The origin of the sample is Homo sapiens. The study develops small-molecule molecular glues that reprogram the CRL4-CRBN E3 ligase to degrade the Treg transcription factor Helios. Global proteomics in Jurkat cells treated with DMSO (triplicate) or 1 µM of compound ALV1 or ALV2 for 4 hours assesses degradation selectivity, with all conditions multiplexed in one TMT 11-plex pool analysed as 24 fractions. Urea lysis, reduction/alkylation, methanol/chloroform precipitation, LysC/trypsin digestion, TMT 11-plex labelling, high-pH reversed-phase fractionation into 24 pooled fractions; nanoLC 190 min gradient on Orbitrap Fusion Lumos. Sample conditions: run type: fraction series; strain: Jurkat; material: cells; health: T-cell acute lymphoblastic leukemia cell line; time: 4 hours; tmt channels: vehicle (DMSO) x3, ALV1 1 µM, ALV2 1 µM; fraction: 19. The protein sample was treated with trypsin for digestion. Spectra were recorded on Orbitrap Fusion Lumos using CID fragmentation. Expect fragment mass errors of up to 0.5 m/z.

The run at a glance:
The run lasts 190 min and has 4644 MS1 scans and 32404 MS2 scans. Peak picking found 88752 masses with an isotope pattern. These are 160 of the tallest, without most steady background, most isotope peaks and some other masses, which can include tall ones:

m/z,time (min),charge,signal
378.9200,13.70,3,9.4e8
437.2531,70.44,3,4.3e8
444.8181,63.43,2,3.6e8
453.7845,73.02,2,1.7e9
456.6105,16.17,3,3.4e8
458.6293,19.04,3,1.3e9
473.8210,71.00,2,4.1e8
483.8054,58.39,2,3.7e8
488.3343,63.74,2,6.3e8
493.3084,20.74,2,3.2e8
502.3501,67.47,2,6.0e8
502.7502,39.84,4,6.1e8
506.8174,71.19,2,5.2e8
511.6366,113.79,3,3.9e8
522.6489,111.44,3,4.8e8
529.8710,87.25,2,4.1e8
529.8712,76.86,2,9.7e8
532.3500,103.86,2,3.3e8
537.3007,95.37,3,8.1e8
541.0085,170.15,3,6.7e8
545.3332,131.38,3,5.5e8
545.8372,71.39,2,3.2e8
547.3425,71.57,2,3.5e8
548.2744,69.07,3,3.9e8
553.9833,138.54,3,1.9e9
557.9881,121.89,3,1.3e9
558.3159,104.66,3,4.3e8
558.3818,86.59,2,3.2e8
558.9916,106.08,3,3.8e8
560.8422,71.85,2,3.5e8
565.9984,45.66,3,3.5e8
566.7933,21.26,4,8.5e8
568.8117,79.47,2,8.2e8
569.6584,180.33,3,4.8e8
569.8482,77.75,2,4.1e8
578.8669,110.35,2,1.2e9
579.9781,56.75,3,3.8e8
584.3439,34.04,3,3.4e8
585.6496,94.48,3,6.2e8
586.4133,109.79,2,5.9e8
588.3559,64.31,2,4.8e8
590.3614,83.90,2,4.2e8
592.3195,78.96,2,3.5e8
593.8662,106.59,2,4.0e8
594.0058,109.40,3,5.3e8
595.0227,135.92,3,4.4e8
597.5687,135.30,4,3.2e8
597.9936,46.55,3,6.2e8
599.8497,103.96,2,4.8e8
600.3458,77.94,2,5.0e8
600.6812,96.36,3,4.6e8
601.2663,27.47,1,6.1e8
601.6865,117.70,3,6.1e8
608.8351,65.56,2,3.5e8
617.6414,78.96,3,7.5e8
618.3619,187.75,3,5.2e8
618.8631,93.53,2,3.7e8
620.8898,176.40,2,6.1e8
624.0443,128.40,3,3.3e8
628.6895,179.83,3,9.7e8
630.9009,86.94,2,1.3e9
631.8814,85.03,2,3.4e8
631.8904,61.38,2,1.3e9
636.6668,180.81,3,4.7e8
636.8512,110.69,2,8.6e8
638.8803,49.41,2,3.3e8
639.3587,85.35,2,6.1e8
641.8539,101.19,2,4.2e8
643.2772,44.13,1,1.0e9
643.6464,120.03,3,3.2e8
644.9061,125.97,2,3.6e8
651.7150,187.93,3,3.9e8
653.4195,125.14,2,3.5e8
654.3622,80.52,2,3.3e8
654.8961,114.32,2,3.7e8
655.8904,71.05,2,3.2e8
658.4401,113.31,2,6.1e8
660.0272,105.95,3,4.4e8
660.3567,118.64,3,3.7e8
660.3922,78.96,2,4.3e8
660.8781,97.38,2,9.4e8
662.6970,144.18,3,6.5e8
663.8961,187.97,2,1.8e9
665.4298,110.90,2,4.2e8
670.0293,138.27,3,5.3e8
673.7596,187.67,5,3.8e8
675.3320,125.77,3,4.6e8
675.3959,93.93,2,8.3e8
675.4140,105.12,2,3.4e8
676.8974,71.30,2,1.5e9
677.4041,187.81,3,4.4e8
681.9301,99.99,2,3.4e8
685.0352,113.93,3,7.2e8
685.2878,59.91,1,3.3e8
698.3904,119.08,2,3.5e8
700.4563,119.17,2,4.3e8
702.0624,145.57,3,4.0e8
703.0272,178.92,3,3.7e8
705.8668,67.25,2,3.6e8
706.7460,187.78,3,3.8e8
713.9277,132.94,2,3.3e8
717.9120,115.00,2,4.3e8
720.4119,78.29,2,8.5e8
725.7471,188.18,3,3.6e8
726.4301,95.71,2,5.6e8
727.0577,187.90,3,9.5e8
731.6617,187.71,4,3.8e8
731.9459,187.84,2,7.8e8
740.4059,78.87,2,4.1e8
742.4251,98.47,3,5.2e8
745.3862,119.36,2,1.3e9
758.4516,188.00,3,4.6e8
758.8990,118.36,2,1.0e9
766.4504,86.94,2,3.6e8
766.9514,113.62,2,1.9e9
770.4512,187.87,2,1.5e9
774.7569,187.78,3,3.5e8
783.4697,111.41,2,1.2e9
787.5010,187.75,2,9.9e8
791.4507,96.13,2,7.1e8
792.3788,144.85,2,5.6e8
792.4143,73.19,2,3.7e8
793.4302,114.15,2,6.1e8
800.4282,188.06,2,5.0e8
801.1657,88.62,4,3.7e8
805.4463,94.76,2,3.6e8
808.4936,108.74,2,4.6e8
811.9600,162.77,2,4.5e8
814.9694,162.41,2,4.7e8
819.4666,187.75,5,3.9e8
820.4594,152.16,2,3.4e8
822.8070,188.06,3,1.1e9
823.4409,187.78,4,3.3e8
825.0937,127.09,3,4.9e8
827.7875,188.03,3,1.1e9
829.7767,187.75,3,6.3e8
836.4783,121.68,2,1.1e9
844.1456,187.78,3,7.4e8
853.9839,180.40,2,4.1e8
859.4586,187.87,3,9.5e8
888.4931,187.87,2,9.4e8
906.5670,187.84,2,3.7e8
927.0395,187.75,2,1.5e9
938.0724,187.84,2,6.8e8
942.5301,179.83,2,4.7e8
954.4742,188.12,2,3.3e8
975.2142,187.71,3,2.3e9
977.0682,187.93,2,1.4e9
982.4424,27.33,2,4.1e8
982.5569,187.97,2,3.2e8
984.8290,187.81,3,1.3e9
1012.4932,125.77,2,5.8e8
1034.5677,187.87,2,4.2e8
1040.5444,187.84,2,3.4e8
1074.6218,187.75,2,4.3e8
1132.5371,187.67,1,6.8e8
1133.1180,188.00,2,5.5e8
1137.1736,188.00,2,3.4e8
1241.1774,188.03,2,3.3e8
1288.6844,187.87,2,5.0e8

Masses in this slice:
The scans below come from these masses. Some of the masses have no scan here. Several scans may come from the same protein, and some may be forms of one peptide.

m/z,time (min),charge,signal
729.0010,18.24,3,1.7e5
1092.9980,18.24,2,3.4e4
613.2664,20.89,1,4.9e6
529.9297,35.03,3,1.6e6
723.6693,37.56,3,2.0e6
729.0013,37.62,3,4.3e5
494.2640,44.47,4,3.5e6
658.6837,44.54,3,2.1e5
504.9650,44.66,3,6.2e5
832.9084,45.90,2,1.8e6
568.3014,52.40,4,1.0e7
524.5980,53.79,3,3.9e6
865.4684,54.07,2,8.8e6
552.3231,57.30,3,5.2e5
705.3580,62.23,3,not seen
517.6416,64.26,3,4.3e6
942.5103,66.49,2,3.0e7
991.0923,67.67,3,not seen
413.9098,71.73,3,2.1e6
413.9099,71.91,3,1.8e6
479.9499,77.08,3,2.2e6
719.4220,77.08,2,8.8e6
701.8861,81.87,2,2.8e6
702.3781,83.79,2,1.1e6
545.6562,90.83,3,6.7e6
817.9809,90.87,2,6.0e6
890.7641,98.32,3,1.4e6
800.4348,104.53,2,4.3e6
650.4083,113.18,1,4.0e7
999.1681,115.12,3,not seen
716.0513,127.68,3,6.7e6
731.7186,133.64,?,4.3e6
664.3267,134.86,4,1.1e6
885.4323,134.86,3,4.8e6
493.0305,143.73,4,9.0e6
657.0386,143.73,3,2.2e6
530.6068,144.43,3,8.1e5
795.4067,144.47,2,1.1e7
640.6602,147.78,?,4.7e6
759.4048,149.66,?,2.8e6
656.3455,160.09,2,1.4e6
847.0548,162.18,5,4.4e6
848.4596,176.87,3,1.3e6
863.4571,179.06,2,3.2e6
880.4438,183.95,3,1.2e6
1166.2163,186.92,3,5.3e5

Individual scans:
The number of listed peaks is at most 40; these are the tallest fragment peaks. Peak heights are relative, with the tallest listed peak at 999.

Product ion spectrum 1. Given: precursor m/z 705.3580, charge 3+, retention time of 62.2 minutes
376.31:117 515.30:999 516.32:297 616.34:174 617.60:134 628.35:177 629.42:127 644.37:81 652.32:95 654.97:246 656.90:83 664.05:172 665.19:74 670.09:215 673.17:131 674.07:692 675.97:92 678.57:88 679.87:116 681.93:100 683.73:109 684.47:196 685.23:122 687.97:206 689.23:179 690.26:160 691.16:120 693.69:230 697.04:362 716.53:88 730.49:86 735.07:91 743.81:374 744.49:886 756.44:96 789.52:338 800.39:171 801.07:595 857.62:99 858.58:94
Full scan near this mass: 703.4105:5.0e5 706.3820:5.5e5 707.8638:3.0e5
Ions assigned: y(4) at 515.30; y(5) at 628.35; y(7) at 756.44; y(12)++ at 693.69; b(4) at 616.34; b(6) at 857.62; b(10)++ at 679.87; b(12)++ at 743.81; b(13)++ at 800.39; y(4) isotope at 516.32
ID: (tmt)-SEAVLQQEDEGALPENR - 85%

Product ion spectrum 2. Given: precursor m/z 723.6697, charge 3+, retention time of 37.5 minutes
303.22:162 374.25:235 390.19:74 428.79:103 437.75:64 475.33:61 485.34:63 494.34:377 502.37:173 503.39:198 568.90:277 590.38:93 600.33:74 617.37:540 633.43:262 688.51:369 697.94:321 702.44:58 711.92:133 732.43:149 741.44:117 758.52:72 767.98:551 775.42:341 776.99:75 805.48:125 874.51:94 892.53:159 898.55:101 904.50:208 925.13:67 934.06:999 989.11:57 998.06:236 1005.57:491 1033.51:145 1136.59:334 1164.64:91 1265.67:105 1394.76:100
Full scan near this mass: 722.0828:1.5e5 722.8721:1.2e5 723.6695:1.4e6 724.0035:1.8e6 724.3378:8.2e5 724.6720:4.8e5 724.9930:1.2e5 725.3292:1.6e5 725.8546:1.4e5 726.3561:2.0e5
Ions assigned: y(2) at 303.22; y(3) at 374.25; y(4) at 502.37; y(5) at 617.37; y(6) at 688.51; y(7) at 775.42; y(8) at 904.50; y(9) at 1033.51; y(10) at 1164.64; b(3) at 475.33; b(4) at 590.38; b(6) at 805.48; b(7) at 892.53; b(8) at 1005.57; b(8)++ at 503.39; b(9) at 1136.59; b(9)++ at 568.90; b(10) at 1265.67; b(10)++ at 633.43; b(11) at 1394.76; b(11)++ at 697.94; b(12)++ at 741.44; b(13)++ at 776.99; b(15)++ at 898.55; b(16)++ at 934.06; b(17)++ at 998.06; y(4)-NH3 at 485.34; y(5)-NH3 at 600.33; y(7)-NH3 at 758.52; b(12)-H2O++ at 732.43; b(13)-H2O++ at 767.98; b(16)-H2O++ at 925.13; b(17)-H2O++ at 989.11; b(7)-H2O or y(16)-H2O++ at 874.51
ID: (tmt)-SSADQSSLMEESADQAQR - 99%

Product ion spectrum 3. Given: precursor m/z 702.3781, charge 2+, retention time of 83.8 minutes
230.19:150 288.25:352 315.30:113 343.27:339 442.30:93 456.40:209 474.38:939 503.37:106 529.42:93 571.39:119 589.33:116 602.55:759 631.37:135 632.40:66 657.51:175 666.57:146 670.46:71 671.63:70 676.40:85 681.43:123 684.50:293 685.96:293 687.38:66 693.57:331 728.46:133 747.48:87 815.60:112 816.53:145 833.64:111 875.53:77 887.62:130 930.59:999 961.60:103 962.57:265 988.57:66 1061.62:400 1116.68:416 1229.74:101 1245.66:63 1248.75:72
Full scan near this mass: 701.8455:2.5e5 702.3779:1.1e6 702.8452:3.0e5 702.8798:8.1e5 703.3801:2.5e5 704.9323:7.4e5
Ions assigned: y(2) at 288.25; y(4) at 474.38; y(5) at 589.33; y(6) at 676.40; y(7) at 747.48; y(8) at 875.53; y(9) at 1061.62; b(1) at 343.27; b(2) at 529.42; b(3) at 657.51; b(4) at 728.46; b(5) at 815.60; b(6) at 930.59; b(8) at 1116.68; b(9) at 1229.74; y(4)-H2O at 456.40; y(5)-H2O at 571.39; a(1) at 315.30; prec-H2O++ at 693.57
ID: (tmt)-IWQASN(deam)GELR - 99%

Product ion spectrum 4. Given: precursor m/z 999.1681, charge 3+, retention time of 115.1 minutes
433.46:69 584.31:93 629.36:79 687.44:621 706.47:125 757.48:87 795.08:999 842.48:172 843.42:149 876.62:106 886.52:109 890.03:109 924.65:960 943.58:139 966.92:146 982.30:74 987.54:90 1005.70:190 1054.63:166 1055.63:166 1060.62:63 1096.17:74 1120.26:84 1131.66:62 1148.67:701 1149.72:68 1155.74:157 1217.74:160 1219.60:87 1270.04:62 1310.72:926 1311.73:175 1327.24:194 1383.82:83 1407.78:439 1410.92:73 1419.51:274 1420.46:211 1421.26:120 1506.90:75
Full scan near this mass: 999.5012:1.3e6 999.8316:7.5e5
Ions assigned: y(2) at 433.46; y(4) at 706.47; y(6) at 876.62; y(7) at 1005.70; y(9) at 1217.74; y(10)++ at 687.44; y(13)++ at 795.08; y(16)++ at 924.65; y(17)++ at 982.30; y(19)++ at 1120.26; y(21)++ at 1219.60; y(22)++ at 1270.04; y(23)++ at 1327.24; b(4) at 629.36; b(5) at 757.48; b(6) at 886.52; b(8) at 1148.67; b(11) at 1407.78; b(15)++ at 890.03; b(18)++ at 1060.62; b(19)++ at 1096.17; b(23)++ at 1310.72; b(8)-NH3 at 1131.66; b(8) isotope at 1149.72
ID: (tmt)-INTAQEFDGSDSGARPDEAVSWGK(tmt) - 99%

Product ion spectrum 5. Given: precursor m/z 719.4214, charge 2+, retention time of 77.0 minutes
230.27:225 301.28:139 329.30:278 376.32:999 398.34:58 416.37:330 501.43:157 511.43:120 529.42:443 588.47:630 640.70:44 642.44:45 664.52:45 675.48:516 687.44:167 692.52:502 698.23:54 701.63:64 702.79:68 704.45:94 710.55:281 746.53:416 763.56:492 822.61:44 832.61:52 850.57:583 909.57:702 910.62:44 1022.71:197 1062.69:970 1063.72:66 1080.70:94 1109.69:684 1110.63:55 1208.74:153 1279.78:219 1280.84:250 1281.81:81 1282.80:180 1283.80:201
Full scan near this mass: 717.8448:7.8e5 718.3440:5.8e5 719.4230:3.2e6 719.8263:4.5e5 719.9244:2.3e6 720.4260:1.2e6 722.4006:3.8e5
Ions assigned: y(1) at 376.32; y(3) at 588.47; y(4) at 675.48; y(5) at 746.53; y(6) at 909.57; y(7) at 1022.71; y(8) at 1109.69; b(1) at 329.30; b(2) at 416.37; b(3) at 529.42; b(4) at 692.52; b(5) at 763.56; b(6) at 850.57; b(8) at 1062.69; b(2)-H2O at 398.34; b(3)-H2O at 511.43; b(6)-H2O at 832.61; a(1) at 301.28; a(3) at 501.43; a(4) at 664.52; a(6) at 822.61; prec-H2O++ at 710.55; y(6) isotope at 910.62; b(8) isotope at 1063.72; y(8) isotope at 1110.63
ID: (tmt)-VSIYASPDK(tmt) - 99%

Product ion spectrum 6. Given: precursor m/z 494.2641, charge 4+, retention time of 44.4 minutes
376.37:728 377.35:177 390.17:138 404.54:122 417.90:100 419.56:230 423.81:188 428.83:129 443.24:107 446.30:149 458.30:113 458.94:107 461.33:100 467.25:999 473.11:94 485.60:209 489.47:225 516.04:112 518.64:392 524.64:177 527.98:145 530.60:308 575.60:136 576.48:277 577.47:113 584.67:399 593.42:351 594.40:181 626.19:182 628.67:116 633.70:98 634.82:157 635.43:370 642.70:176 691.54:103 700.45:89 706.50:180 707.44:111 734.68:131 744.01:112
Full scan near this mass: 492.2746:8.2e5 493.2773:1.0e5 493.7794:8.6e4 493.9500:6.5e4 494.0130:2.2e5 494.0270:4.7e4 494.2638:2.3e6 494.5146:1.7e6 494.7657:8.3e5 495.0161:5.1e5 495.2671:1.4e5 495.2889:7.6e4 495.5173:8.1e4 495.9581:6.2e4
Ions assigned: y(1) at 376.37; y(2) at 489.47; y(3) at 576.48; y(4) at 691.54; y(6)++ at 458.30; y(7)++ at 516.04; y(8)++ at 584.67; y(9)++ at 634.82; b(2) at 446.30; b(3) at 593.42; b(4) at 706.50; b(6)++ at 473.11; b(7)++ at 530.60; b(10)+++ at 467.25; y(1) isotope at 377.35; y(3) isotope at 577.47; b(3) isotope at 594.40
ID: (tmt)-SEFITHDSHDSIK(tmt) - 99%

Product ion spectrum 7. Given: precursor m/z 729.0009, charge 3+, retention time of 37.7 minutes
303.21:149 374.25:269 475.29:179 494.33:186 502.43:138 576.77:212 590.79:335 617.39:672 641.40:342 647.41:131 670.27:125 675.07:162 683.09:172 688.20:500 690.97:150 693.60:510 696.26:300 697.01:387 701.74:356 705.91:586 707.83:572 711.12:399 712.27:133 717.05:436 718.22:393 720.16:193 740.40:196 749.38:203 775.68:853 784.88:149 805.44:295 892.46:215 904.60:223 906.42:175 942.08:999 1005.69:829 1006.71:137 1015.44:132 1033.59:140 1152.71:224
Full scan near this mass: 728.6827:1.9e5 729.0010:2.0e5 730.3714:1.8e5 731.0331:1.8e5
Against scan 2, this peptide measures about 15.99 Da heavier. Shared peaks include scan 2's y(2), y(3), y(4), y(5), y(6), y(7), y(8) and y(9). Shifted by that mass, divided by the ion's charge: scan 2's b(9) to 1152.71, b(9)++ to 576.77, b(10)++ to 641.40, b(11)++ to 705.91, b(12)++ to 749.38.
Ions assigned: y(2) at 303.21; y(3) at 374.25; y(4) at 502.43; y(5) at 617.39; y(6) at 688.20; y(7) at 775.68; y(8) at 904.60; y(9) at 1033.59; y(10)++ at 590.79; y(11)++ at 647.41; y(12)++ at 690.97; b(3) at 475.29; b(6) at 805.44; b(7) at 892.46; b(8) at 1005.69; b(9) at 1152.71; b(9)++ at 576.77; b(10)++ at 641.40; b(11)++ at 705.91; b(12)++ at 749.38; b(13)++ at 784.88; b(15)++ at 906.42; b(16)++ at 942.08; y(6)-H2O at 670.27; b(11)-H2O++ at 697.01; b(12)-H2O++ at 740.40; b(8) isotope at 1006.71
ID: (tmt)-SSADQSSLM(ox)EESADQAQR - 99%

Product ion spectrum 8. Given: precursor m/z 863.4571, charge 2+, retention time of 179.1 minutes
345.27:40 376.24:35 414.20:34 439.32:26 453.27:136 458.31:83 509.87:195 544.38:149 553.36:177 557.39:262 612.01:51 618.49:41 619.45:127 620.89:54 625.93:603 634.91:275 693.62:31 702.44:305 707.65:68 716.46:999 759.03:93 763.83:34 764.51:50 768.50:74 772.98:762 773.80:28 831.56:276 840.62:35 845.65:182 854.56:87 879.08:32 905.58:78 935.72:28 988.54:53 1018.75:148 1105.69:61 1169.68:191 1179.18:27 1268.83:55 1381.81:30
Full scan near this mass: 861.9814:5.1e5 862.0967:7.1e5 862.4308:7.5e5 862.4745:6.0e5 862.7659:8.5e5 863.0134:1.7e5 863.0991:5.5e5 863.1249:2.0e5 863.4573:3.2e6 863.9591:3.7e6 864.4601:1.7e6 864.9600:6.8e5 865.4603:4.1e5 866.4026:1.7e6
Ions assigned: y(9) at 1169.68; y(11) at 1381.81; b(1) at 345.27; b(3) at 557.39; b(5) at 768.50; b(6) at 905.58; b(6)++ at 453.27; b(7) at 1018.75; b(7)++ at 509.87; b(8) at 1105.69; b(8)++ at 553.36; b(10)++ at 716.46; b(11)++ at 772.98; b(8)-H2O++ at 544.38; y(3) or b(2) at 458.31; y(10)-H2O++ or b(9)-H2O++ at 625.93; y(10)++ or b(9)++ at 634.91; prec-H2O++ at 854.56
ID: (tmt)-DLVPNHLSYYLY - 99%

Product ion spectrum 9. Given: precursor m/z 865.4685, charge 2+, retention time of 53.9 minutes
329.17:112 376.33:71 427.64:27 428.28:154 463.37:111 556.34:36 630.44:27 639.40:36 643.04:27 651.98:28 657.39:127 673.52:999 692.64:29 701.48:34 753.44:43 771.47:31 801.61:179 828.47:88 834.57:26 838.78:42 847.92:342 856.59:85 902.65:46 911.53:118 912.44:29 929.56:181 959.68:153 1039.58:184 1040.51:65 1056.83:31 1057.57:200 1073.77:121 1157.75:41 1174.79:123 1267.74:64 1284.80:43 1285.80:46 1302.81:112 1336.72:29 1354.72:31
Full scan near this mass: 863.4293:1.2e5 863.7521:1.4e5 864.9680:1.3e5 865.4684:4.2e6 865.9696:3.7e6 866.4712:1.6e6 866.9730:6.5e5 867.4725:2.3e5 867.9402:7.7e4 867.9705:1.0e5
Ions assigned: y(1) at 376.33; y(2) at 463.37; y(4) at 673.52; y(5) at 801.61; y(6) at 902.65; y(7) at 959.68; y(8) at 1073.77; y(9) at 1174.79; y(10) at 1302.81; y(10)++ at 651.98; y(11)++ at 701.48; b(3) at 329.17; b(4) at 428.28; b(5) at 556.34; b(6) at 657.39; b(7) at 771.47; b(8) at 828.47; b(9) at 929.56; b(10) at 1057.57; b(12) at 1267.74; b(13) at 1354.72; y(9)-NH3 at 1157.75; y(10)-H2O at 1284.80; y(10)-NH3 at 1285.80; y(10)-H2O++ at 643.04; y(11)-H2O++ at 692.64; b(6)-H2O at 639.40; b(7)-H2O at 753.44; b(9)-H2O at 911.53; b(10)-H2O at 1039.58; b(13)-H2O at 1336.72; prec-H2O++ at 856.59
ID: (ac)-SQAVQTNGTQPLSK(tmt) - 99%

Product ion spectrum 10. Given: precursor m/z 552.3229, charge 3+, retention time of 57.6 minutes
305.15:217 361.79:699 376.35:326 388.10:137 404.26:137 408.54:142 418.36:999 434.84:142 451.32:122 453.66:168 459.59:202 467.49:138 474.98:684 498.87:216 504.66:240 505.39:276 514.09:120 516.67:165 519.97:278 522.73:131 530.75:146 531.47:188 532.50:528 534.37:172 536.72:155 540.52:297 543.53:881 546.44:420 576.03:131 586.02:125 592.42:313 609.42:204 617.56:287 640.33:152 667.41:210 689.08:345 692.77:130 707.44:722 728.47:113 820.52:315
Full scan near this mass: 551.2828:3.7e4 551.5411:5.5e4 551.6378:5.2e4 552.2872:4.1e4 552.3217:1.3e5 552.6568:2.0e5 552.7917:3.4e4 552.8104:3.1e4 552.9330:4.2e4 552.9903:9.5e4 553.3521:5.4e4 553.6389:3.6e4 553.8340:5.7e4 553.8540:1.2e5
Ions assigned: y(1) at 376.35; y(2) at 505.39; y(3) at 592.42; y(4) at 707.44; y(5) at 820.52; y(6)++ at 467.49; b(4) at 609.42; b(5)++ at 361.79; b(6)++ at 418.36; b(7)++ at 474.98; b(8)++ at 532.50; b(9)++ at 576.03; b(10)++ at 640.33; prec-H2O+++ at 546.44
ID: (tmt)-ANGHLLLN(deam)SEK(tmt) - 99%

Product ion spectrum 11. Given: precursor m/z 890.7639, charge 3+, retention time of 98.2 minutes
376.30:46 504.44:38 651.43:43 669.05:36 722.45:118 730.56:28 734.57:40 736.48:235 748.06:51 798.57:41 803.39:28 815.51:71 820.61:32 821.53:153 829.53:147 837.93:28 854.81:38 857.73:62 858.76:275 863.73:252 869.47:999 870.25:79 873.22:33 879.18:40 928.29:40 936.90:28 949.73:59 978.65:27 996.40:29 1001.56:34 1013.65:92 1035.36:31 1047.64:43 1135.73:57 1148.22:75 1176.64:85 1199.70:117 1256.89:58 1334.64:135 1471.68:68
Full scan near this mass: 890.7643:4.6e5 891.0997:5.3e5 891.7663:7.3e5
Ions assigned: y(1) at 376.30; y(2) at 504.44; y(3) at 651.43; y(4) at 798.57; y(6) at 1013.65; y(7) at 1199.70; y(8)++ at 669.05; y(10)++ at 748.06; b(4) at 730.56; b(7) at 1047.64; b(8) at 1176.64; b(10) at 1334.64; b(11) at 1471.68; b(11)++ at 736.48; b(12)++ at 829.53; b(14)++ at 936.90; b(12)-H2O++ at 820.61; b(15)-H2O++ at 1001.56
ID: (tmt)-ELEETSEETGHWQSM(ox)FQK(tmt) - 99%

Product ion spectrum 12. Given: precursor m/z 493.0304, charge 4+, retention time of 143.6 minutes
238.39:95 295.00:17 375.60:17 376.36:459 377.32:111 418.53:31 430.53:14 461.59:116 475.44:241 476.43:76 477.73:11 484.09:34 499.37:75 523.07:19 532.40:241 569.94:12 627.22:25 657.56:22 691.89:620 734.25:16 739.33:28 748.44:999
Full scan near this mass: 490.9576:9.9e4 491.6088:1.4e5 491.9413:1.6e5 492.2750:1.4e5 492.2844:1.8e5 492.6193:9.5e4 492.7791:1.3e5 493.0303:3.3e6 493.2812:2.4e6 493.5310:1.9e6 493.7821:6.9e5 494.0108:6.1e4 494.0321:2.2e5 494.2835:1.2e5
Ions assigned: y(1) at 376.36; y(2) at 475.44; y(2)++ at 238.39; b(8)++ at 627.22; b(8)+++ at 418.53; b(9)+++ at 461.59; b(11)+++ at 532.40; y(1) isotope at 377.32; y(2) isotope at 476.43
ID: (tmt)-IHELHFMDELVK(tmt) - 90%

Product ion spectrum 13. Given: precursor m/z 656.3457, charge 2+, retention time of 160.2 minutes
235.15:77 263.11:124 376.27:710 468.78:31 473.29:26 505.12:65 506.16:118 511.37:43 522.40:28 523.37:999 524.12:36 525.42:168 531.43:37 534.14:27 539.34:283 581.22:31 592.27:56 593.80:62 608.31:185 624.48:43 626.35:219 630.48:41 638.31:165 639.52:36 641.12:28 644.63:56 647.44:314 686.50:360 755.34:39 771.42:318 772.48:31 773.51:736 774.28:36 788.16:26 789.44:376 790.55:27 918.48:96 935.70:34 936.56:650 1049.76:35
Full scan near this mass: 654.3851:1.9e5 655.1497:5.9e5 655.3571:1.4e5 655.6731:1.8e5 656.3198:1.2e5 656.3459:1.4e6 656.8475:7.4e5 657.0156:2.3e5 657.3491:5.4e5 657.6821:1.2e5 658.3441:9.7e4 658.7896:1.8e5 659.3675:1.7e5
Ions assigned: y(2) at 523.37; y(3) at 686.50; y(4) at 773.51; y(5) at 936.56; y(5)++ at 468.78; y(6) at 1049.76; y(6)++ at 525.42; b(2) at 263.11; b(4) at 539.34; b(5) at 626.35; b(6) at 789.44; b(5)-H2O at 608.31; b(6)-H2O at 771.42; b(7)-H2O at 918.48; a(2) at 235.15; a(4) at 511.37; b(3) or y(1) at 376.27; prec-H2O++ at 647.44; b(6)-H2O isotope at 772.48; b(6) isotope at 790.55
ID: DFLYSYFK(tmt) - 99%

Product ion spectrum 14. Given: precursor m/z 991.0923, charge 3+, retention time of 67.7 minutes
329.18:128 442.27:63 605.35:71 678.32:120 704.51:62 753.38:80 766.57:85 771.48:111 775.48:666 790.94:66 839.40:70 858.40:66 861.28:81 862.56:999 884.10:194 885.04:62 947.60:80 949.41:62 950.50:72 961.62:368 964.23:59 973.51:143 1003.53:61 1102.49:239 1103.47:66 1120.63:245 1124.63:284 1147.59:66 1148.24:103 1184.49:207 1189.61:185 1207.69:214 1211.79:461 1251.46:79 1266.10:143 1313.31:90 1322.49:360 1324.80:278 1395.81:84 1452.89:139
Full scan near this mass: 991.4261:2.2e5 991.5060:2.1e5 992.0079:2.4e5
Ions assigned: -
ID: unknown

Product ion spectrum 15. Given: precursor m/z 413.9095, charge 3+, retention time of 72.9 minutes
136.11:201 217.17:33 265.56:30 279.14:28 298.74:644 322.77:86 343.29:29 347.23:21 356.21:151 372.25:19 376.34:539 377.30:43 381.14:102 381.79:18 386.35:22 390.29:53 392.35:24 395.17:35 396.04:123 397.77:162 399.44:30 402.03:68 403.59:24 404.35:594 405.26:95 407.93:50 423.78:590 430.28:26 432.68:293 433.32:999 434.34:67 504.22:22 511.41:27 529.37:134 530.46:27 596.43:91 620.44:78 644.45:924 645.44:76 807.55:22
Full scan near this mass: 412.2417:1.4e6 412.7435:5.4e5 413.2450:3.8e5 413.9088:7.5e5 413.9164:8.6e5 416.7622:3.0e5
Ions assigned: y(1) at 376.34; y(2) at 433.32; y(2)++ at 217.17; b(5) at 807.55; b(6)-H2O++ at 423.78; y(6)++ or b(6)++ at 432.68; Y immonium at 136.11
ID: (tmt)-M(ox)GYIPGK(tmt) - 95%

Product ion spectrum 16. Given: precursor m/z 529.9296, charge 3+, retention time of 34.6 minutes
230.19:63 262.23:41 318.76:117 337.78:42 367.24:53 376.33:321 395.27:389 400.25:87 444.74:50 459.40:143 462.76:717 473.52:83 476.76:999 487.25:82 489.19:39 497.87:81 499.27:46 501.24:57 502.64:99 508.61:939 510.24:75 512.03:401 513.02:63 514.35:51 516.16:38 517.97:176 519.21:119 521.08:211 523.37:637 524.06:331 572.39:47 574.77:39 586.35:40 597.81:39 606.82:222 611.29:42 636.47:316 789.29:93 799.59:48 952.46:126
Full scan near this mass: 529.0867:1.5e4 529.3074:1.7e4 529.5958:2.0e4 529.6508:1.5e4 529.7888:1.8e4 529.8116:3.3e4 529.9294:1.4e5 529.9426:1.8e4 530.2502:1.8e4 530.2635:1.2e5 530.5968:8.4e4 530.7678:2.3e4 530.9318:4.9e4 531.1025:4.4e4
Ions assigned: y(1) at 376.33; y(2) at 523.37; y(2)++ at 262.23; y(3) at 636.47; y(3)++ at 318.76; y(4) at 799.59; y(4)++ at 400.25; y(7)++ at 611.29; b(1) at 367.24; b(3)++ at 337.78; b(4) at 789.29; b(4)++ at 395.27; b(5) at 952.46; b(5)++ at 476.76; b(7)++ at 606.82; b(7)-H2O++ at 597.81; a(2) at 499.27; prec-H2O+++ at 524.06
ID: (tmt)-HC(cam)M(ox)DYLM(ox)K(tmt) - 99%

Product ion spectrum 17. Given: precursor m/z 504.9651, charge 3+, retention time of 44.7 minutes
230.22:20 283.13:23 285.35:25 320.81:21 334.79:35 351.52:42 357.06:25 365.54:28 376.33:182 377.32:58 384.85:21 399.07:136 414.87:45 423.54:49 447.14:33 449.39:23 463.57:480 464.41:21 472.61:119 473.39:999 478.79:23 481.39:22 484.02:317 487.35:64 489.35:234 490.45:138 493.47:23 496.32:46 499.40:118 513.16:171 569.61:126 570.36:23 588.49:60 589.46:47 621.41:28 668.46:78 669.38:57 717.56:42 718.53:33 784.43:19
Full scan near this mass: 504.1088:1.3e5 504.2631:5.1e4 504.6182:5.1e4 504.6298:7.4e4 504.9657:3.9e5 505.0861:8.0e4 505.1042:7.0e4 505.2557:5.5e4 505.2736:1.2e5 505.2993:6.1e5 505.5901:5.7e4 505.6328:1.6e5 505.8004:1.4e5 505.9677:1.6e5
Ions assigned: y(1) at 376.33; y(2) at 489.35; y(3) at 588.49; y(4) at 717.56; y(5)++ at 423.54; b(4) at 668.46; b(4)++ at 334.79; b(5)++ at 399.07; b(6)++ at 463.57; b(7)++ at 513.16; b(8)++ at 569.61; prec-H2O+++ at 499.40; y(1) isotope at 377.32
ID: (tmt)-SHDVQEVLK(tmt) - 99%

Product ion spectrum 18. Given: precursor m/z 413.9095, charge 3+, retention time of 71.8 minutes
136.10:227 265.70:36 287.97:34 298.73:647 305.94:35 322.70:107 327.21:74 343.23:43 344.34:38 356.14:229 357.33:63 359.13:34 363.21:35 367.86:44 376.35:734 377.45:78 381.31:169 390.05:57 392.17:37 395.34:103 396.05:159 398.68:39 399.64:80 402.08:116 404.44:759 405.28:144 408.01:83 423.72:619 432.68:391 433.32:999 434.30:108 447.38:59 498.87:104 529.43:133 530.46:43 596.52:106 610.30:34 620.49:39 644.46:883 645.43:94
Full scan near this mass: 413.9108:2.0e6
Ions assigned: y(1) at 376.35; y(2) at 433.32; y(3)++ at 265.70; y(4)++ at 322.70; b(4)++ at 356.14; b(5)-H2O++ or y(5)-NH3++ at 395.34; y(6)++ or b(6)++ at 432.68; prec-H2O+++ at 408.01; Y immonium at 136.10
ID: (tmt)-M(ox)GYIPGK(tmt) - 99%

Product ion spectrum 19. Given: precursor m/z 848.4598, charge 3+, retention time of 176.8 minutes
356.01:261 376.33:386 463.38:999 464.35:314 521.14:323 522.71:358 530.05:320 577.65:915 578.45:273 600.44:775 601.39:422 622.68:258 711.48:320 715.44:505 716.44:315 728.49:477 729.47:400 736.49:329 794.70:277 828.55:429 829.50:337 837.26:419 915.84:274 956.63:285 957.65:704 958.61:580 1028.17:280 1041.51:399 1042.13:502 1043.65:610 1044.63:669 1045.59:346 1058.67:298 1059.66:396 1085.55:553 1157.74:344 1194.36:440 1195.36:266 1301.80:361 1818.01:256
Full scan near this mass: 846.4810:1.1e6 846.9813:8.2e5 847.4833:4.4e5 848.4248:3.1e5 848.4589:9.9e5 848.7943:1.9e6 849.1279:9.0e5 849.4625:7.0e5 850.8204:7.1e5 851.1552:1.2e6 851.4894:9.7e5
Ions assigned: y(1) at 376.33; y(2) at 463.38; y(4) at 728.49; y(6) at 956.63; y(7) at 1043.65; y(9)++ at 622.68; b(5) at 715.44; b(6) at 828.55; b(7) at 957.65; b(8) at 1058.67; b(13)++ at 794.70; b(17)++ at 1041.51; y(4)-NH3 at 711.48; y(4)-H2O++ at 356.01; y(16)-H2O++ at 1028.17; b(9)-H2O++ at 577.65; y(12)+++ or b(8)++ at 530.05; y(3) or b(4) at 600.44; y(2) isotope at 464.35
ID: (tmt)-AGIEDIETLESLSLDQHSK(tmt) - 99%

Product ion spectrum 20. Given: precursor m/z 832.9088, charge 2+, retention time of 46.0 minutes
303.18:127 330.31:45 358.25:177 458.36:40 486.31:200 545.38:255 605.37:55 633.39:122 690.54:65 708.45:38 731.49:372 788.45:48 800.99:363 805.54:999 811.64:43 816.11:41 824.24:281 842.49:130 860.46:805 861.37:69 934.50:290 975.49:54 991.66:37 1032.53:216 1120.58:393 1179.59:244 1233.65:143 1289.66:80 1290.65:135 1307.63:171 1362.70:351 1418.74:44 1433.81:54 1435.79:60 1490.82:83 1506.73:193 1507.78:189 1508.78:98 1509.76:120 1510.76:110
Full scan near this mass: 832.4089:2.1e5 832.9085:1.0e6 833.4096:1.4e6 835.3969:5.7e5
Ions assigned: y(3) at 303.18; y(5) at 545.38; y(7) at 731.49; y(8) at 860.46; y(9) at 975.49; y(10) at 1032.53; y(11) at 1179.59; y(12) at 1307.63; b(1) at 358.25; b(2) at 486.31; b(3) at 633.39; b(4) at 690.54; b(5) at 805.54; b(6) at 934.50; b(7) at 991.66; b(8) at 1120.58; b(9) at 1233.65; b(10) at 1362.70; b(11) at 1433.81; b(12) at 1490.82; y(8)-H2O at 842.49; y(12)-H2O at 1289.66; y(12)-NH3 at 1290.65; b(5)-NH3 at 788.45; a(1) at 330.31; a(2) at 458.36; a(3) at 605.37; prec-H2O++ at 824.24; y(8) isotope at 861.37
ID: (tmt)-QQFGDEGELEAGR - 99%

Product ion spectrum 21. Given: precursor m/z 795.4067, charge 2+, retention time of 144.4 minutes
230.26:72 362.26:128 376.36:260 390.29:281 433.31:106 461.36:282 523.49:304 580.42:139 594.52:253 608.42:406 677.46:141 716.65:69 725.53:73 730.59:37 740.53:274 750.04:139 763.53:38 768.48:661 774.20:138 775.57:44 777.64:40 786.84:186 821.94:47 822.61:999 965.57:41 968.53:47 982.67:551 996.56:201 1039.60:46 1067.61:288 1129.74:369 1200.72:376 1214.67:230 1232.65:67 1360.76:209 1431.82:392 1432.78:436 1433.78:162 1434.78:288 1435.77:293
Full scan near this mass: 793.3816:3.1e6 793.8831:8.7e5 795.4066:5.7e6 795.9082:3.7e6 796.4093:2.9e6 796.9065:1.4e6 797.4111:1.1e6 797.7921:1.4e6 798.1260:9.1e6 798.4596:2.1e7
Ions assigned: y(1) at 376.36; y(2) at 523.49; y(3) at 594.52; y(4) at 725.53; y(5) at 822.61; y(6) at 982.67; y(7) at 1129.74; y(8) at 1200.72; b(1) at 390.29; b(2) at 461.36; b(3) at 608.42; b(4) at 768.48; b(6) at 996.56; b(7) at 1067.61; b(8) at 1214.67; y(6)-NH3 at 965.57; a(1) at 362.26; a(2) at 433.31; a(3) at 580.42; a(4) at 740.53; a(6) at 968.53; a(7) at 1039.60; prec-H2O++ at 786.84
ID: (tmt)-C(cam)AFC(cam)PMAFK(tmt) - 99%

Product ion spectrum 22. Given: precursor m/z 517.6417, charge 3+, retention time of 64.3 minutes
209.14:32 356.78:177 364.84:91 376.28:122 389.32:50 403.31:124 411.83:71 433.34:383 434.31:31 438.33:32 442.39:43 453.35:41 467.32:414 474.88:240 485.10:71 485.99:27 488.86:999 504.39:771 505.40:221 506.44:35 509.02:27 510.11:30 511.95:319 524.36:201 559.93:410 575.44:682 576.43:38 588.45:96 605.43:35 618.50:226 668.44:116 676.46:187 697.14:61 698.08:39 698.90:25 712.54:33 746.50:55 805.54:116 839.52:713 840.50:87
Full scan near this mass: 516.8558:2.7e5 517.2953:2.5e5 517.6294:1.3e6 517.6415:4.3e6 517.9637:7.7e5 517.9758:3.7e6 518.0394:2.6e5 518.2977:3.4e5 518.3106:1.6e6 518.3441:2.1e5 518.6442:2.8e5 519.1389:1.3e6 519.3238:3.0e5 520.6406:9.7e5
Ions assigned: y(1) at 376.28; y(2) at 433.34; y(3) at 504.39; y(4) at 575.44; y(5) at 712.54; y(5)++ at 356.78; y(6)++ at 438.33; b(3) at 605.43; b(4) at 676.46; b(5) at 839.52; b(6)++ at 488.86; b(7)++ at 524.36; b(8)++ at 559.93; b(9)++ at 588.45; prec-H2O+++ at 511.95; y(2) isotope at 434.31; y(3) isotope at 505.40; y(4) isotope at 576.43; b(5) isotope at 840.50
ID: (tmt)-YIVAYHAAGK(tmt) - 99%

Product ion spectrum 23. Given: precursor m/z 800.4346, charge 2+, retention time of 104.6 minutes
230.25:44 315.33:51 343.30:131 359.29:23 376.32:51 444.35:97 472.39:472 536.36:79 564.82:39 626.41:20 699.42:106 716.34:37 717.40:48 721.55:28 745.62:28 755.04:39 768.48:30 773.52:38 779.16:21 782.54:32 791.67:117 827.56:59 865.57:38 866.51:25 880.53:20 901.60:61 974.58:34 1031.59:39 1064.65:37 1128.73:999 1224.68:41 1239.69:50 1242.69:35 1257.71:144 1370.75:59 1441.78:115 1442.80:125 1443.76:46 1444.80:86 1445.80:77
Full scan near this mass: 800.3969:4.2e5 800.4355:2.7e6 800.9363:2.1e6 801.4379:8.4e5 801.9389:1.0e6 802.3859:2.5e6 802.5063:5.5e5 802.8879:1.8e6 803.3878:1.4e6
Ions assigned: y(1) at 376.32; y(2) at 536.36; y(3) at 699.42; y(4) at 827.56; y(5) at 974.58; y(6) at 1031.59; y(7) at 1128.73; y(7)++ at 564.82; y(8) at 1257.71; b(1) at 343.30; b(2) at 472.39; b(4) at 626.41; b(5) at 773.52; b(6) at 901.60; b(7) at 1064.65; b(8) at 1224.68; y(1)-NH3 at 359.29; y(8)-H2O at 1239.69; a(1) at 315.33; a(2) at 444.35; a(5) at 745.62; prec-H2O++ at 791.67
ID: (tmt)-LEPGFQYC(cam)K(tmt) - 99%

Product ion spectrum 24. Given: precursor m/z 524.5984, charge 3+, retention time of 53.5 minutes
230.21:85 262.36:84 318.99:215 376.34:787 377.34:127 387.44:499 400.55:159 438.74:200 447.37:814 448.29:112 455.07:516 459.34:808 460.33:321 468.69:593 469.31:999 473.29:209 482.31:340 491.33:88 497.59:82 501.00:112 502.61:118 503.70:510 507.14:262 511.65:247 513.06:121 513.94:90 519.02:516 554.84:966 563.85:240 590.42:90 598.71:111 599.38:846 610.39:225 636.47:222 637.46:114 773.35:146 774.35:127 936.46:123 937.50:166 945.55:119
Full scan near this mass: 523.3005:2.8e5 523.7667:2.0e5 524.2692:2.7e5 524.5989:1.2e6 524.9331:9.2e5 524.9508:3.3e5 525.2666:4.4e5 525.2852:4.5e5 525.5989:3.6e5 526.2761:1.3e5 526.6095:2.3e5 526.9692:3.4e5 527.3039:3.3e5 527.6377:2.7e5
Compared with scan 16, the neutral mass is about 15.99 Da lighter. Shared peaks include scan 16's y(1), y(2)++, y(3), y(3)++ and y(4)++. Shifted by that mass, divided by the ion's charge: scan 16's b(4) to 773.35, b(4)++ to 387.44, b(5) to 936.46, b(5)++ to 468.69, b(7)++ to 598.71.
Ions assigned: y(1) at 376.34; y(2)++ at 262.36; y(3) at 636.47; y(3)++ at 318.99; y(4)++ at 400.55; b(4) at 773.35; b(4)++ at 387.44; b(5) at 936.46; b(5)++ at 468.69; b(7)++ at 598.71; prec-H2O+++ at 519.02; y(1) isotope at 377.34; y(3) isotope at 637.46
ID: (tmt)-HC(cam)MDYLM(ox)K(tmt) - 98%

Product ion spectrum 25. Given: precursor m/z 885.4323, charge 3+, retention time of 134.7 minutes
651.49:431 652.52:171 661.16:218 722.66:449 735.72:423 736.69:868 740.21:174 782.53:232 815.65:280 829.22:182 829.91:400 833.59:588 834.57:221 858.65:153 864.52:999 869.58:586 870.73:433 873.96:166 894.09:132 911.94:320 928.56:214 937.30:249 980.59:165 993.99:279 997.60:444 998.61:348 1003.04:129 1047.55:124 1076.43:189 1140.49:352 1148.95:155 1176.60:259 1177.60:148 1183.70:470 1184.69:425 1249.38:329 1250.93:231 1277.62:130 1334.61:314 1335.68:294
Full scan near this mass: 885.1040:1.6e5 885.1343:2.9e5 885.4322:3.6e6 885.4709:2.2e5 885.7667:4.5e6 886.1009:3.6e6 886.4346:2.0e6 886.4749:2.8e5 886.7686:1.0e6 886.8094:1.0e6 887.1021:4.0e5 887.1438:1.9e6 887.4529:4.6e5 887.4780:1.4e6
Relative to scan 11, this peptide measures about 15.99 Da lighter. Shared peaks include that scan's b(7), b(8), b(10), b(11)++, b(14)++ and y(3). Moved by the same mass, divided by the ion's charge: scan 11's y(4) to 782.53, y(6) to 997.60, y(7) to 1183.70, y(8)++ to 661.16, y(10)++ to 740.21.
Ions assigned: y(3) at 651.49; y(4) at 782.53; y(5) at 869.58; y(6) at 997.60; y(7) at 1183.70; y(8)++ at 661.16; y(10)++ at 740.21; y(17)++ at 1148.95; b(7) at 1047.55; b(8) at 1176.60; b(9) at 1277.62; b(10) at 1334.61; b(11)++ at 736.69; b(14)++ at 937.30; b(16)++ at 1076.43; b(17)++ at 1140.49; y(6)-NH3 at 980.59; y(3) isotope at 652.52; y(6) isotope at 998.61; b(8) isotope at 1177.60; y(7) isotope at 1184.69; b(10) isotope at 1335.68
ID: (tmt)-ELEETSEETGHWQSMFQK(tmt) - 99%

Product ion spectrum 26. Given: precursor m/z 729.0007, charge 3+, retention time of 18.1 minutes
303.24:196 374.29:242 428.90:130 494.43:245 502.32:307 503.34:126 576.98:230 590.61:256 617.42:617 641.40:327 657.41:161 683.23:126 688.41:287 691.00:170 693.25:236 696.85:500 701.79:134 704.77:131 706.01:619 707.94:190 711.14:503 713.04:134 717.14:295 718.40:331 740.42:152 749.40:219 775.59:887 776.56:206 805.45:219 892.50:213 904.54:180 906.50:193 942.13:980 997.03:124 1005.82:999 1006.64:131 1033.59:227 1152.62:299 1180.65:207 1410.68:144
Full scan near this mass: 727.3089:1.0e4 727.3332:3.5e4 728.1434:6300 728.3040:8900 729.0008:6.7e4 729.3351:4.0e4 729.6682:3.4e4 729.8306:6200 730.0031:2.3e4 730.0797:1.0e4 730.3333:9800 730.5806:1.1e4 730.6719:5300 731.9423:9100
The same precursor as scan 7, but 20 min earlier. Recurring here: that scan's y(3), y(4), y(5), y(6), y(7), y(8), y(9) and y(12)++.
Ions assigned: y(2) at 303.24; y(3) at 374.29; y(4) at 502.32; y(5) at 617.42; y(6) at 688.41; y(7) at 775.59; y(8) at 904.54; y(9) at 1033.59; y(10) at 1180.65; y(12)++ at 691.00; b(5) at 718.40; b(6) at 805.45; b(7) at 892.50; b(9) at 1152.62; b(9)++ at 576.98; b(10)++ at 641.40; b(11) at 1410.68; b(11)++ at 706.01; b(12)++ at 749.40; b(15)++ at 906.50; b(16)++ at 942.13; b(17)++ at 1005.82; b(11)-H2O++ at 696.85; b(12)-H2O++ at 740.42; b(17)-H2O++ at 997.03; y(4) isotope at 503.34; y(7) isotope at 776.56
ID: (tmt)-SSADQSSLM(ox)EESADQAQR - 99%

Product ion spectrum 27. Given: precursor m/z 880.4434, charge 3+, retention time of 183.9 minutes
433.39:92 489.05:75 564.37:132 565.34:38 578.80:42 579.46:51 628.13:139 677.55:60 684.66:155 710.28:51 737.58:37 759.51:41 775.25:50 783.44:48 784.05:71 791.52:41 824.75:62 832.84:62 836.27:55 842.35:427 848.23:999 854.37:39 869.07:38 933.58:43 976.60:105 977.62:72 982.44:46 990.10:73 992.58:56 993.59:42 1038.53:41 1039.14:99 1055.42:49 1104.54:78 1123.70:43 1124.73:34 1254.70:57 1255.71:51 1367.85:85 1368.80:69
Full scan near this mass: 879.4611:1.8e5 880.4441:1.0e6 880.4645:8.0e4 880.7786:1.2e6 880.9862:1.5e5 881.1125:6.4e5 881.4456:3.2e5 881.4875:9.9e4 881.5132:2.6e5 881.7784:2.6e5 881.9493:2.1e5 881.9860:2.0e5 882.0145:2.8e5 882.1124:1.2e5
Ions assigned: y(2) at 433.39; y(3) at 564.37; y(4) at 677.55; y(5) at 791.52; y(7) at 992.58; y(8) at 1123.70; y(10) at 1367.85; y(10)++ at 684.66; y(12)++ at 783.44; b(5) at 737.58; b(17)++ at 1038.53; b(8)-H3PO4 at 976.60; b(8)-H3PO4++ at 489.05; b(10)-H2O at 1254.70; b(10)-H2O++ at 628.13; prec-H3PO4+++ at 848.23; y(3) isotope at 565.34; b(8)-H3PO4 isotope at 977.62; y(7) isotope at 993.59; y(8) isotope at 1124.73; b(10)-H2O isotope at 1255.71; y(10) isotope at 1368.80
ID: (tmt)-LGAHEGLS(ph)PTPFMNSNLMGK(tmt) - 90%

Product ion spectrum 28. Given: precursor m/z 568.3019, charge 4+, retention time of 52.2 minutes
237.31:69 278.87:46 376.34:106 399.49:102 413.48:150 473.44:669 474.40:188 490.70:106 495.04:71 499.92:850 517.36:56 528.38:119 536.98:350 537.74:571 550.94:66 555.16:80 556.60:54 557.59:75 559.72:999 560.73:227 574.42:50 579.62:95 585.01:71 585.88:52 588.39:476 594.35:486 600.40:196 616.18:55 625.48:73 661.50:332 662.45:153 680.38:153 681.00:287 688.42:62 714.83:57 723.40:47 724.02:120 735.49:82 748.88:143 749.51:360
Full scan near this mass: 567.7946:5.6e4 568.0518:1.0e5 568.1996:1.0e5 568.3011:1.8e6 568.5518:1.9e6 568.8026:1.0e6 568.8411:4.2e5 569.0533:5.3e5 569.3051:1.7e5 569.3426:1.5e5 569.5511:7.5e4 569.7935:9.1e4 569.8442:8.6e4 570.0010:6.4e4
Ions assigned: y(1) at 376.34; y(2) at 473.44; y(2)++ at 237.31; y(3) at 574.42; y(4) at 661.50; y(10)++ at 723.40; y(11)+++ at 528.38; b(3) at 517.36; b(5) at 688.42; b(6)++ at 413.48; b(7)++ at 495.04; b(8)++ at 559.72; b(9)++ at 616.18; b(10)++ at 680.38; b(11)++ at 748.88; b(11)+++ at 499.92; b(12)+++ at 537.74; b(14)+++ at 600.40; y(2) isotope at 474.40; y(4) isotope at 662.45
ID: (tmt)-ASENGHYELEHLSTPK(tmt) - 99%

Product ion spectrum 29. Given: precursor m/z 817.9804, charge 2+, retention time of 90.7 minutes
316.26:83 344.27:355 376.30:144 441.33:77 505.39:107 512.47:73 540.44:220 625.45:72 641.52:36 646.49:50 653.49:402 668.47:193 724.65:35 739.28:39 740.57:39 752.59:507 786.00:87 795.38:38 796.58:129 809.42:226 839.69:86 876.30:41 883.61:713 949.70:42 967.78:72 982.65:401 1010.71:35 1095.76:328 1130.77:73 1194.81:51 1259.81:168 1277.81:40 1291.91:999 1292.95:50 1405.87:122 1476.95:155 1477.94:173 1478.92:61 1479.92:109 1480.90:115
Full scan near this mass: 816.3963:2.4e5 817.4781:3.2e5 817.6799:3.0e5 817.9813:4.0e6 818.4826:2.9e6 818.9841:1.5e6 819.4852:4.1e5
Ions assigned: y(1) at 376.30; y(2) at 505.39; y(3) at 668.47; y(4) at 796.58; y(5) at 883.61; y(6) at 982.65; y(7) at 1095.76; y(8) at 1194.81; y(9) at 1291.91; y(9)++ at 646.49; b(1) at 344.27; b(2) at 441.33; b(3) at 540.44; b(4) at 653.49; b(5) at 752.59; b(6) at 839.69; b(7) at 967.78; b(8) at 1130.77; b(9) at 1259.81; b(7)-H2O at 949.70; a(1) at 316.26; a(3) at 512.47; a(4) at 625.45; a(5) at 724.65; y(9) isotope at 1292.95
ID: (tmt)-NPVLVSQYEK(tmt) - 99%

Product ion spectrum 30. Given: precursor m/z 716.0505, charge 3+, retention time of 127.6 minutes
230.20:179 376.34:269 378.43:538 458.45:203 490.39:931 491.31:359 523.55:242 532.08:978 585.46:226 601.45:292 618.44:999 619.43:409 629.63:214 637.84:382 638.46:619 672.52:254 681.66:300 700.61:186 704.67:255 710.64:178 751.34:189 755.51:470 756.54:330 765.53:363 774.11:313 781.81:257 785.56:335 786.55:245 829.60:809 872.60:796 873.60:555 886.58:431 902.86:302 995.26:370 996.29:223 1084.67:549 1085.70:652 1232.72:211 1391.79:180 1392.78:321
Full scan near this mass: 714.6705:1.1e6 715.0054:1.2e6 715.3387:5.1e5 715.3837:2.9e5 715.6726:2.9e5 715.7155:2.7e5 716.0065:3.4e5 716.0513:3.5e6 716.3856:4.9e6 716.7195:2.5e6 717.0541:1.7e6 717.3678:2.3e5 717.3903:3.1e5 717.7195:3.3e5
Ions assigned: y(1) at 376.34; y(2) at 490.39; y(3) at 618.44; y(4) at 755.51; y(4)++ at 378.43; y(5)++ at 458.45; y(6)++ at 532.08; y(8)++ at 637.84; y(9)++ at 681.66; y(11)++ at 781.81; y(13)++ at 902.86; b(3) at 585.46; b(4) at 672.52; b(5) at 785.56; b(6) at 872.60; b(8) at 1084.67; b(10) at 1391.79; y(3)-NH3 at 601.45; y(2) isotope at 491.31; y(3) isotope at 619.43; b(6) isotope at 873.60
ID: (tmt)-LIESLSPDFC(cam)HQNK(tmt) - 99%

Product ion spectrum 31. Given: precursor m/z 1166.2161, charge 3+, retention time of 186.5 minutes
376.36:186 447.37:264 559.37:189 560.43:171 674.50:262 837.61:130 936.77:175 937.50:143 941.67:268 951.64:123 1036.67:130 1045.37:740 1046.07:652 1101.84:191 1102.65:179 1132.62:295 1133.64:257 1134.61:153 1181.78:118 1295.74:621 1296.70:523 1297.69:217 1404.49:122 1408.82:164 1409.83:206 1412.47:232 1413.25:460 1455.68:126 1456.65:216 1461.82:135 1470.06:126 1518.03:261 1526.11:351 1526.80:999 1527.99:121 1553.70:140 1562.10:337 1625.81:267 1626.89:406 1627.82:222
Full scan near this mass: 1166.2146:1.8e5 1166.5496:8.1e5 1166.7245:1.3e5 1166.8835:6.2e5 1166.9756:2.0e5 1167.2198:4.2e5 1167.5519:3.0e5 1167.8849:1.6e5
Ions assigned: y(1) at 376.36; y(2) at 447.37; y(3) at 560.43; y(4) at 674.50; y(5) at 837.61; y(6) at 951.64; y(9) at 1295.74; y(10) at 1408.82; y(14)++ at 936.77; y(23)++ at 1470.06; b(3) at 559.37; b(8) at 1132.62; b(10) at 1455.68; b(12) at 1625.81; b(16)++ at 1045.37; b(24)++ at 1526.11; y(11)-H2O at 1461.82; y(17)++ or b(17)++ at 1101.84; b(22)++ or y(22)-H2O++ at 1412.47; b(8) isotope at 1133.64; y(9) isotope at 1296.70
ID: (tmt)-TLDPDDM(ox)VYC(cam)GIYDNALDNDNYNLAK(tmt) - 99%

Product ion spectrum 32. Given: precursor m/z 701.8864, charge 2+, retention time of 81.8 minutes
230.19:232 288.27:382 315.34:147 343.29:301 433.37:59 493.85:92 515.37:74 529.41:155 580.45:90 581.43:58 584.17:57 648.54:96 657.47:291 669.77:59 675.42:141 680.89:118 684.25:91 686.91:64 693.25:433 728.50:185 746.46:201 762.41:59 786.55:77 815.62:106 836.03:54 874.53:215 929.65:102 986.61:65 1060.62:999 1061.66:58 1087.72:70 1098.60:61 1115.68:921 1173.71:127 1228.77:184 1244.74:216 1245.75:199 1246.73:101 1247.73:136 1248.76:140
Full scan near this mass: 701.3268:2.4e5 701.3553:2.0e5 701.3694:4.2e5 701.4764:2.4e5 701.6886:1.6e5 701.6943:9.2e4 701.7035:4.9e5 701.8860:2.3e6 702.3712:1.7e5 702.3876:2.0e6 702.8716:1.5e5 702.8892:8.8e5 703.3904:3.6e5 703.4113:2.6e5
Compared with scan 3, this peptide measures about 0.98 Da lighter. Shared peaks include that scan's b(1), b(2), b(3), b(4), b(5) and y(2).
Ions assigned: y(2) at 288.27; y(6) at 675.42; y(7) at 746.46; y(8) at 874.53; y(9) at 1060.62; b(1) at 343.29; b(2) at 529.41; b(3) at 657.47; b(4) at 728.50; b(5) at 815.62; b(6) at 929.65; b(7) at 986.61; b(8) at 1115.68; b(9) at 1228.77; b(8)-NH3 at 1098.60; a(1) at 315.34; a(8) at 1087.72; prec-H2O++ at 693.25; y(9) isotope at 1061.66
ID: (tmt)-IWQASNGELR - 99%

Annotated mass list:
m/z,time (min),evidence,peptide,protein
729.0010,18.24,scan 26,(tmt)-SSADQSSLM(ox)EESADQAQR,DNM2
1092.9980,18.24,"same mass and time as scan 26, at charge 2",(tmt)-SSADQSSLM(ox)EESADQAQR,DNM2
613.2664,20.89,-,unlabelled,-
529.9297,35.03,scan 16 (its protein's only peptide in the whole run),(tmt)-HC(cam)M(ox)DYLM(ox)K(tmt),OTUD5 (rests on one peptide)
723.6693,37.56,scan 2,(tmt)-SSADQSSLMEESADQAQR,DNM2
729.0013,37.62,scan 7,(tmt)-SSADQSSLM(ox)EESADQAQR,DNM2
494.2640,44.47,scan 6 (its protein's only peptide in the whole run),(tmt)-SEFITHDSHDSIK(tmt),SETD2 (rests on one peptide)
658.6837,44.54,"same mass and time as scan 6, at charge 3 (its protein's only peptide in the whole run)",(tmt)-SEFITHDSHDSIK(tmt),SETD2 (rests on one peptide)
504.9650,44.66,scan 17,(tmt)-SHDVQEVLK(tmt),RBM27
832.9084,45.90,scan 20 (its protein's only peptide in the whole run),(tmt)-QQFGDEGELEAGR,CREBZF (rests on one peptide)
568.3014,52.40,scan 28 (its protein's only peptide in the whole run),(tmt)-ASENGHYELEHLSTPK(tmt),SNUPN (rests on one peptide)
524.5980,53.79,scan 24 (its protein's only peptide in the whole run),(tmt)-HC(cam)MDYLM(ox)K(tmt),OTUD5 (rests on one peptide)
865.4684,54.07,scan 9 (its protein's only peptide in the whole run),(ac)-SQAVQTNGTQPLSK(tmt),RNF2 (rests on one peptide)
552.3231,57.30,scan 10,(tmt)-ANGHLLLN(deam)SEK(tmt),LARS1
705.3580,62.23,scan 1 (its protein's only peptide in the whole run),(tmt)-SEAVLQQEDEGALPENR,SLX4 (rests on one peptide)
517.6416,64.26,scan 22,(tmt)-YIVAYHAAGK(tmt),PUS7
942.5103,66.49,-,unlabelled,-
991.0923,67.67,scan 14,unlabelled,-
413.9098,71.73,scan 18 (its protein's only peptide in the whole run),(tmt)-M(ox)GYIPGK(tmt),HERVK_113 (or a close relative) (rests on one peptide)
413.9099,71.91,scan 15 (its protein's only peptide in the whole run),(tmt)-M(ox)GYIPGK(tmt),HERVK_113 (or a close relative) (rests on one peptide)
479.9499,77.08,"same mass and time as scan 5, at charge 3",(tmt)-VSIYASPDK(tmt),ERAP2
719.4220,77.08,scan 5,(tmt)-VSIYASPDK(tmt),ERAP2
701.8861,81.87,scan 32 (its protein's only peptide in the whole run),(tmt)-IWQASNGELR,PAAF1 (rests on one peptide)
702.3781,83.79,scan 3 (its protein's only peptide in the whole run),(tmt)-IWQASN(deam)GELR,PAAF1 (rests on one peptide)
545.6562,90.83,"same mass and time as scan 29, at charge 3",(tmt)-NPVLVSQYEK(tmt),AMZ2
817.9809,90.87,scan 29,(tmt)-NPVLVSQYEK(tmt),AMZ2
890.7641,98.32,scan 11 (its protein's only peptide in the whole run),(tmt)-ELEETSEETGHWQSM(ox)FQK(tmt),CGN (rests on one peptide)
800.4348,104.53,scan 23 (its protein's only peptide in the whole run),(tmt)-LEPGFQYC(cam)K(tmt),TTC21B (rests on one peptide)
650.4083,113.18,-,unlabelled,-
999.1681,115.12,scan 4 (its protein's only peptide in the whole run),(tmt)-INTAQEFDGSDSGARPDEAVSWGK(tmt),DHPS (rests on one peptide)
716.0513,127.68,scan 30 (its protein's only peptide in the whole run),(tmt)-LIESLSPDFC(cam)HQNK(tmt),WDCP (rests on one peptide)
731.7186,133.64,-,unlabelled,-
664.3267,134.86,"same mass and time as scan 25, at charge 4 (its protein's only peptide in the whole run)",(tmt)-ELEETSEETGHWQSMFQK(tmt),CGN (rests on one peptide)
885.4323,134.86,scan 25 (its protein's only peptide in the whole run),(tmt)-ELEETSEETGHWQSMFQK(tmt),CGN (rests on one peptide)
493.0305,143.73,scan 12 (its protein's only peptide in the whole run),(tmt)-IHELHFMDELVK(tmt),WDR62 (rests on one peptide)
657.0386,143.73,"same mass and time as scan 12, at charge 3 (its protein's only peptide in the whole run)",(tmt)-IHELHFMDELVK(tmt),WDR62 (rests on one peptide)
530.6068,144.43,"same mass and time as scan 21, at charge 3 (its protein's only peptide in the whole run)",(tmt)-C(cam)AFC(cam)PMAFK(tmt),ZNF592 (rests on one peptide)
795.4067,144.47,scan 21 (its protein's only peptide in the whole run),(tmt)-C(cam)AFC(cam)PMAFK(tmt),ZNF592 (rests on one peptide)
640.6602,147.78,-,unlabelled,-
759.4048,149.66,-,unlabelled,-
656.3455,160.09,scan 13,DFLYSYFK(tmt),LTA4H
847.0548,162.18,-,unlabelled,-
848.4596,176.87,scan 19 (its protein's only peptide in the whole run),(tmt)-AGIEDIETLESLSLDQHSK(tmt),PDZD8 (rests on one peptide)
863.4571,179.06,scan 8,(tmt)-DLVPNHLSYYLY,LARS1
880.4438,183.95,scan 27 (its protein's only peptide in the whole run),(tmt)-LGAHEGLS(ph)PTPFMNSNLMGK(tmt),TCF12 (rests on one peptide)
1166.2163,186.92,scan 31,(tmt)-TLDPDDM(ox)VYC(cam)GIYDNALDNDNYNLAK(tmt),AGL

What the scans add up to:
- Scans 8 and 10: 2 peptides of Leucine--tRNA ligase, cytoplasmic (LARS1, Q9P2J5). These scans cover residues 676-687 and 706-716 of its 1176 residues.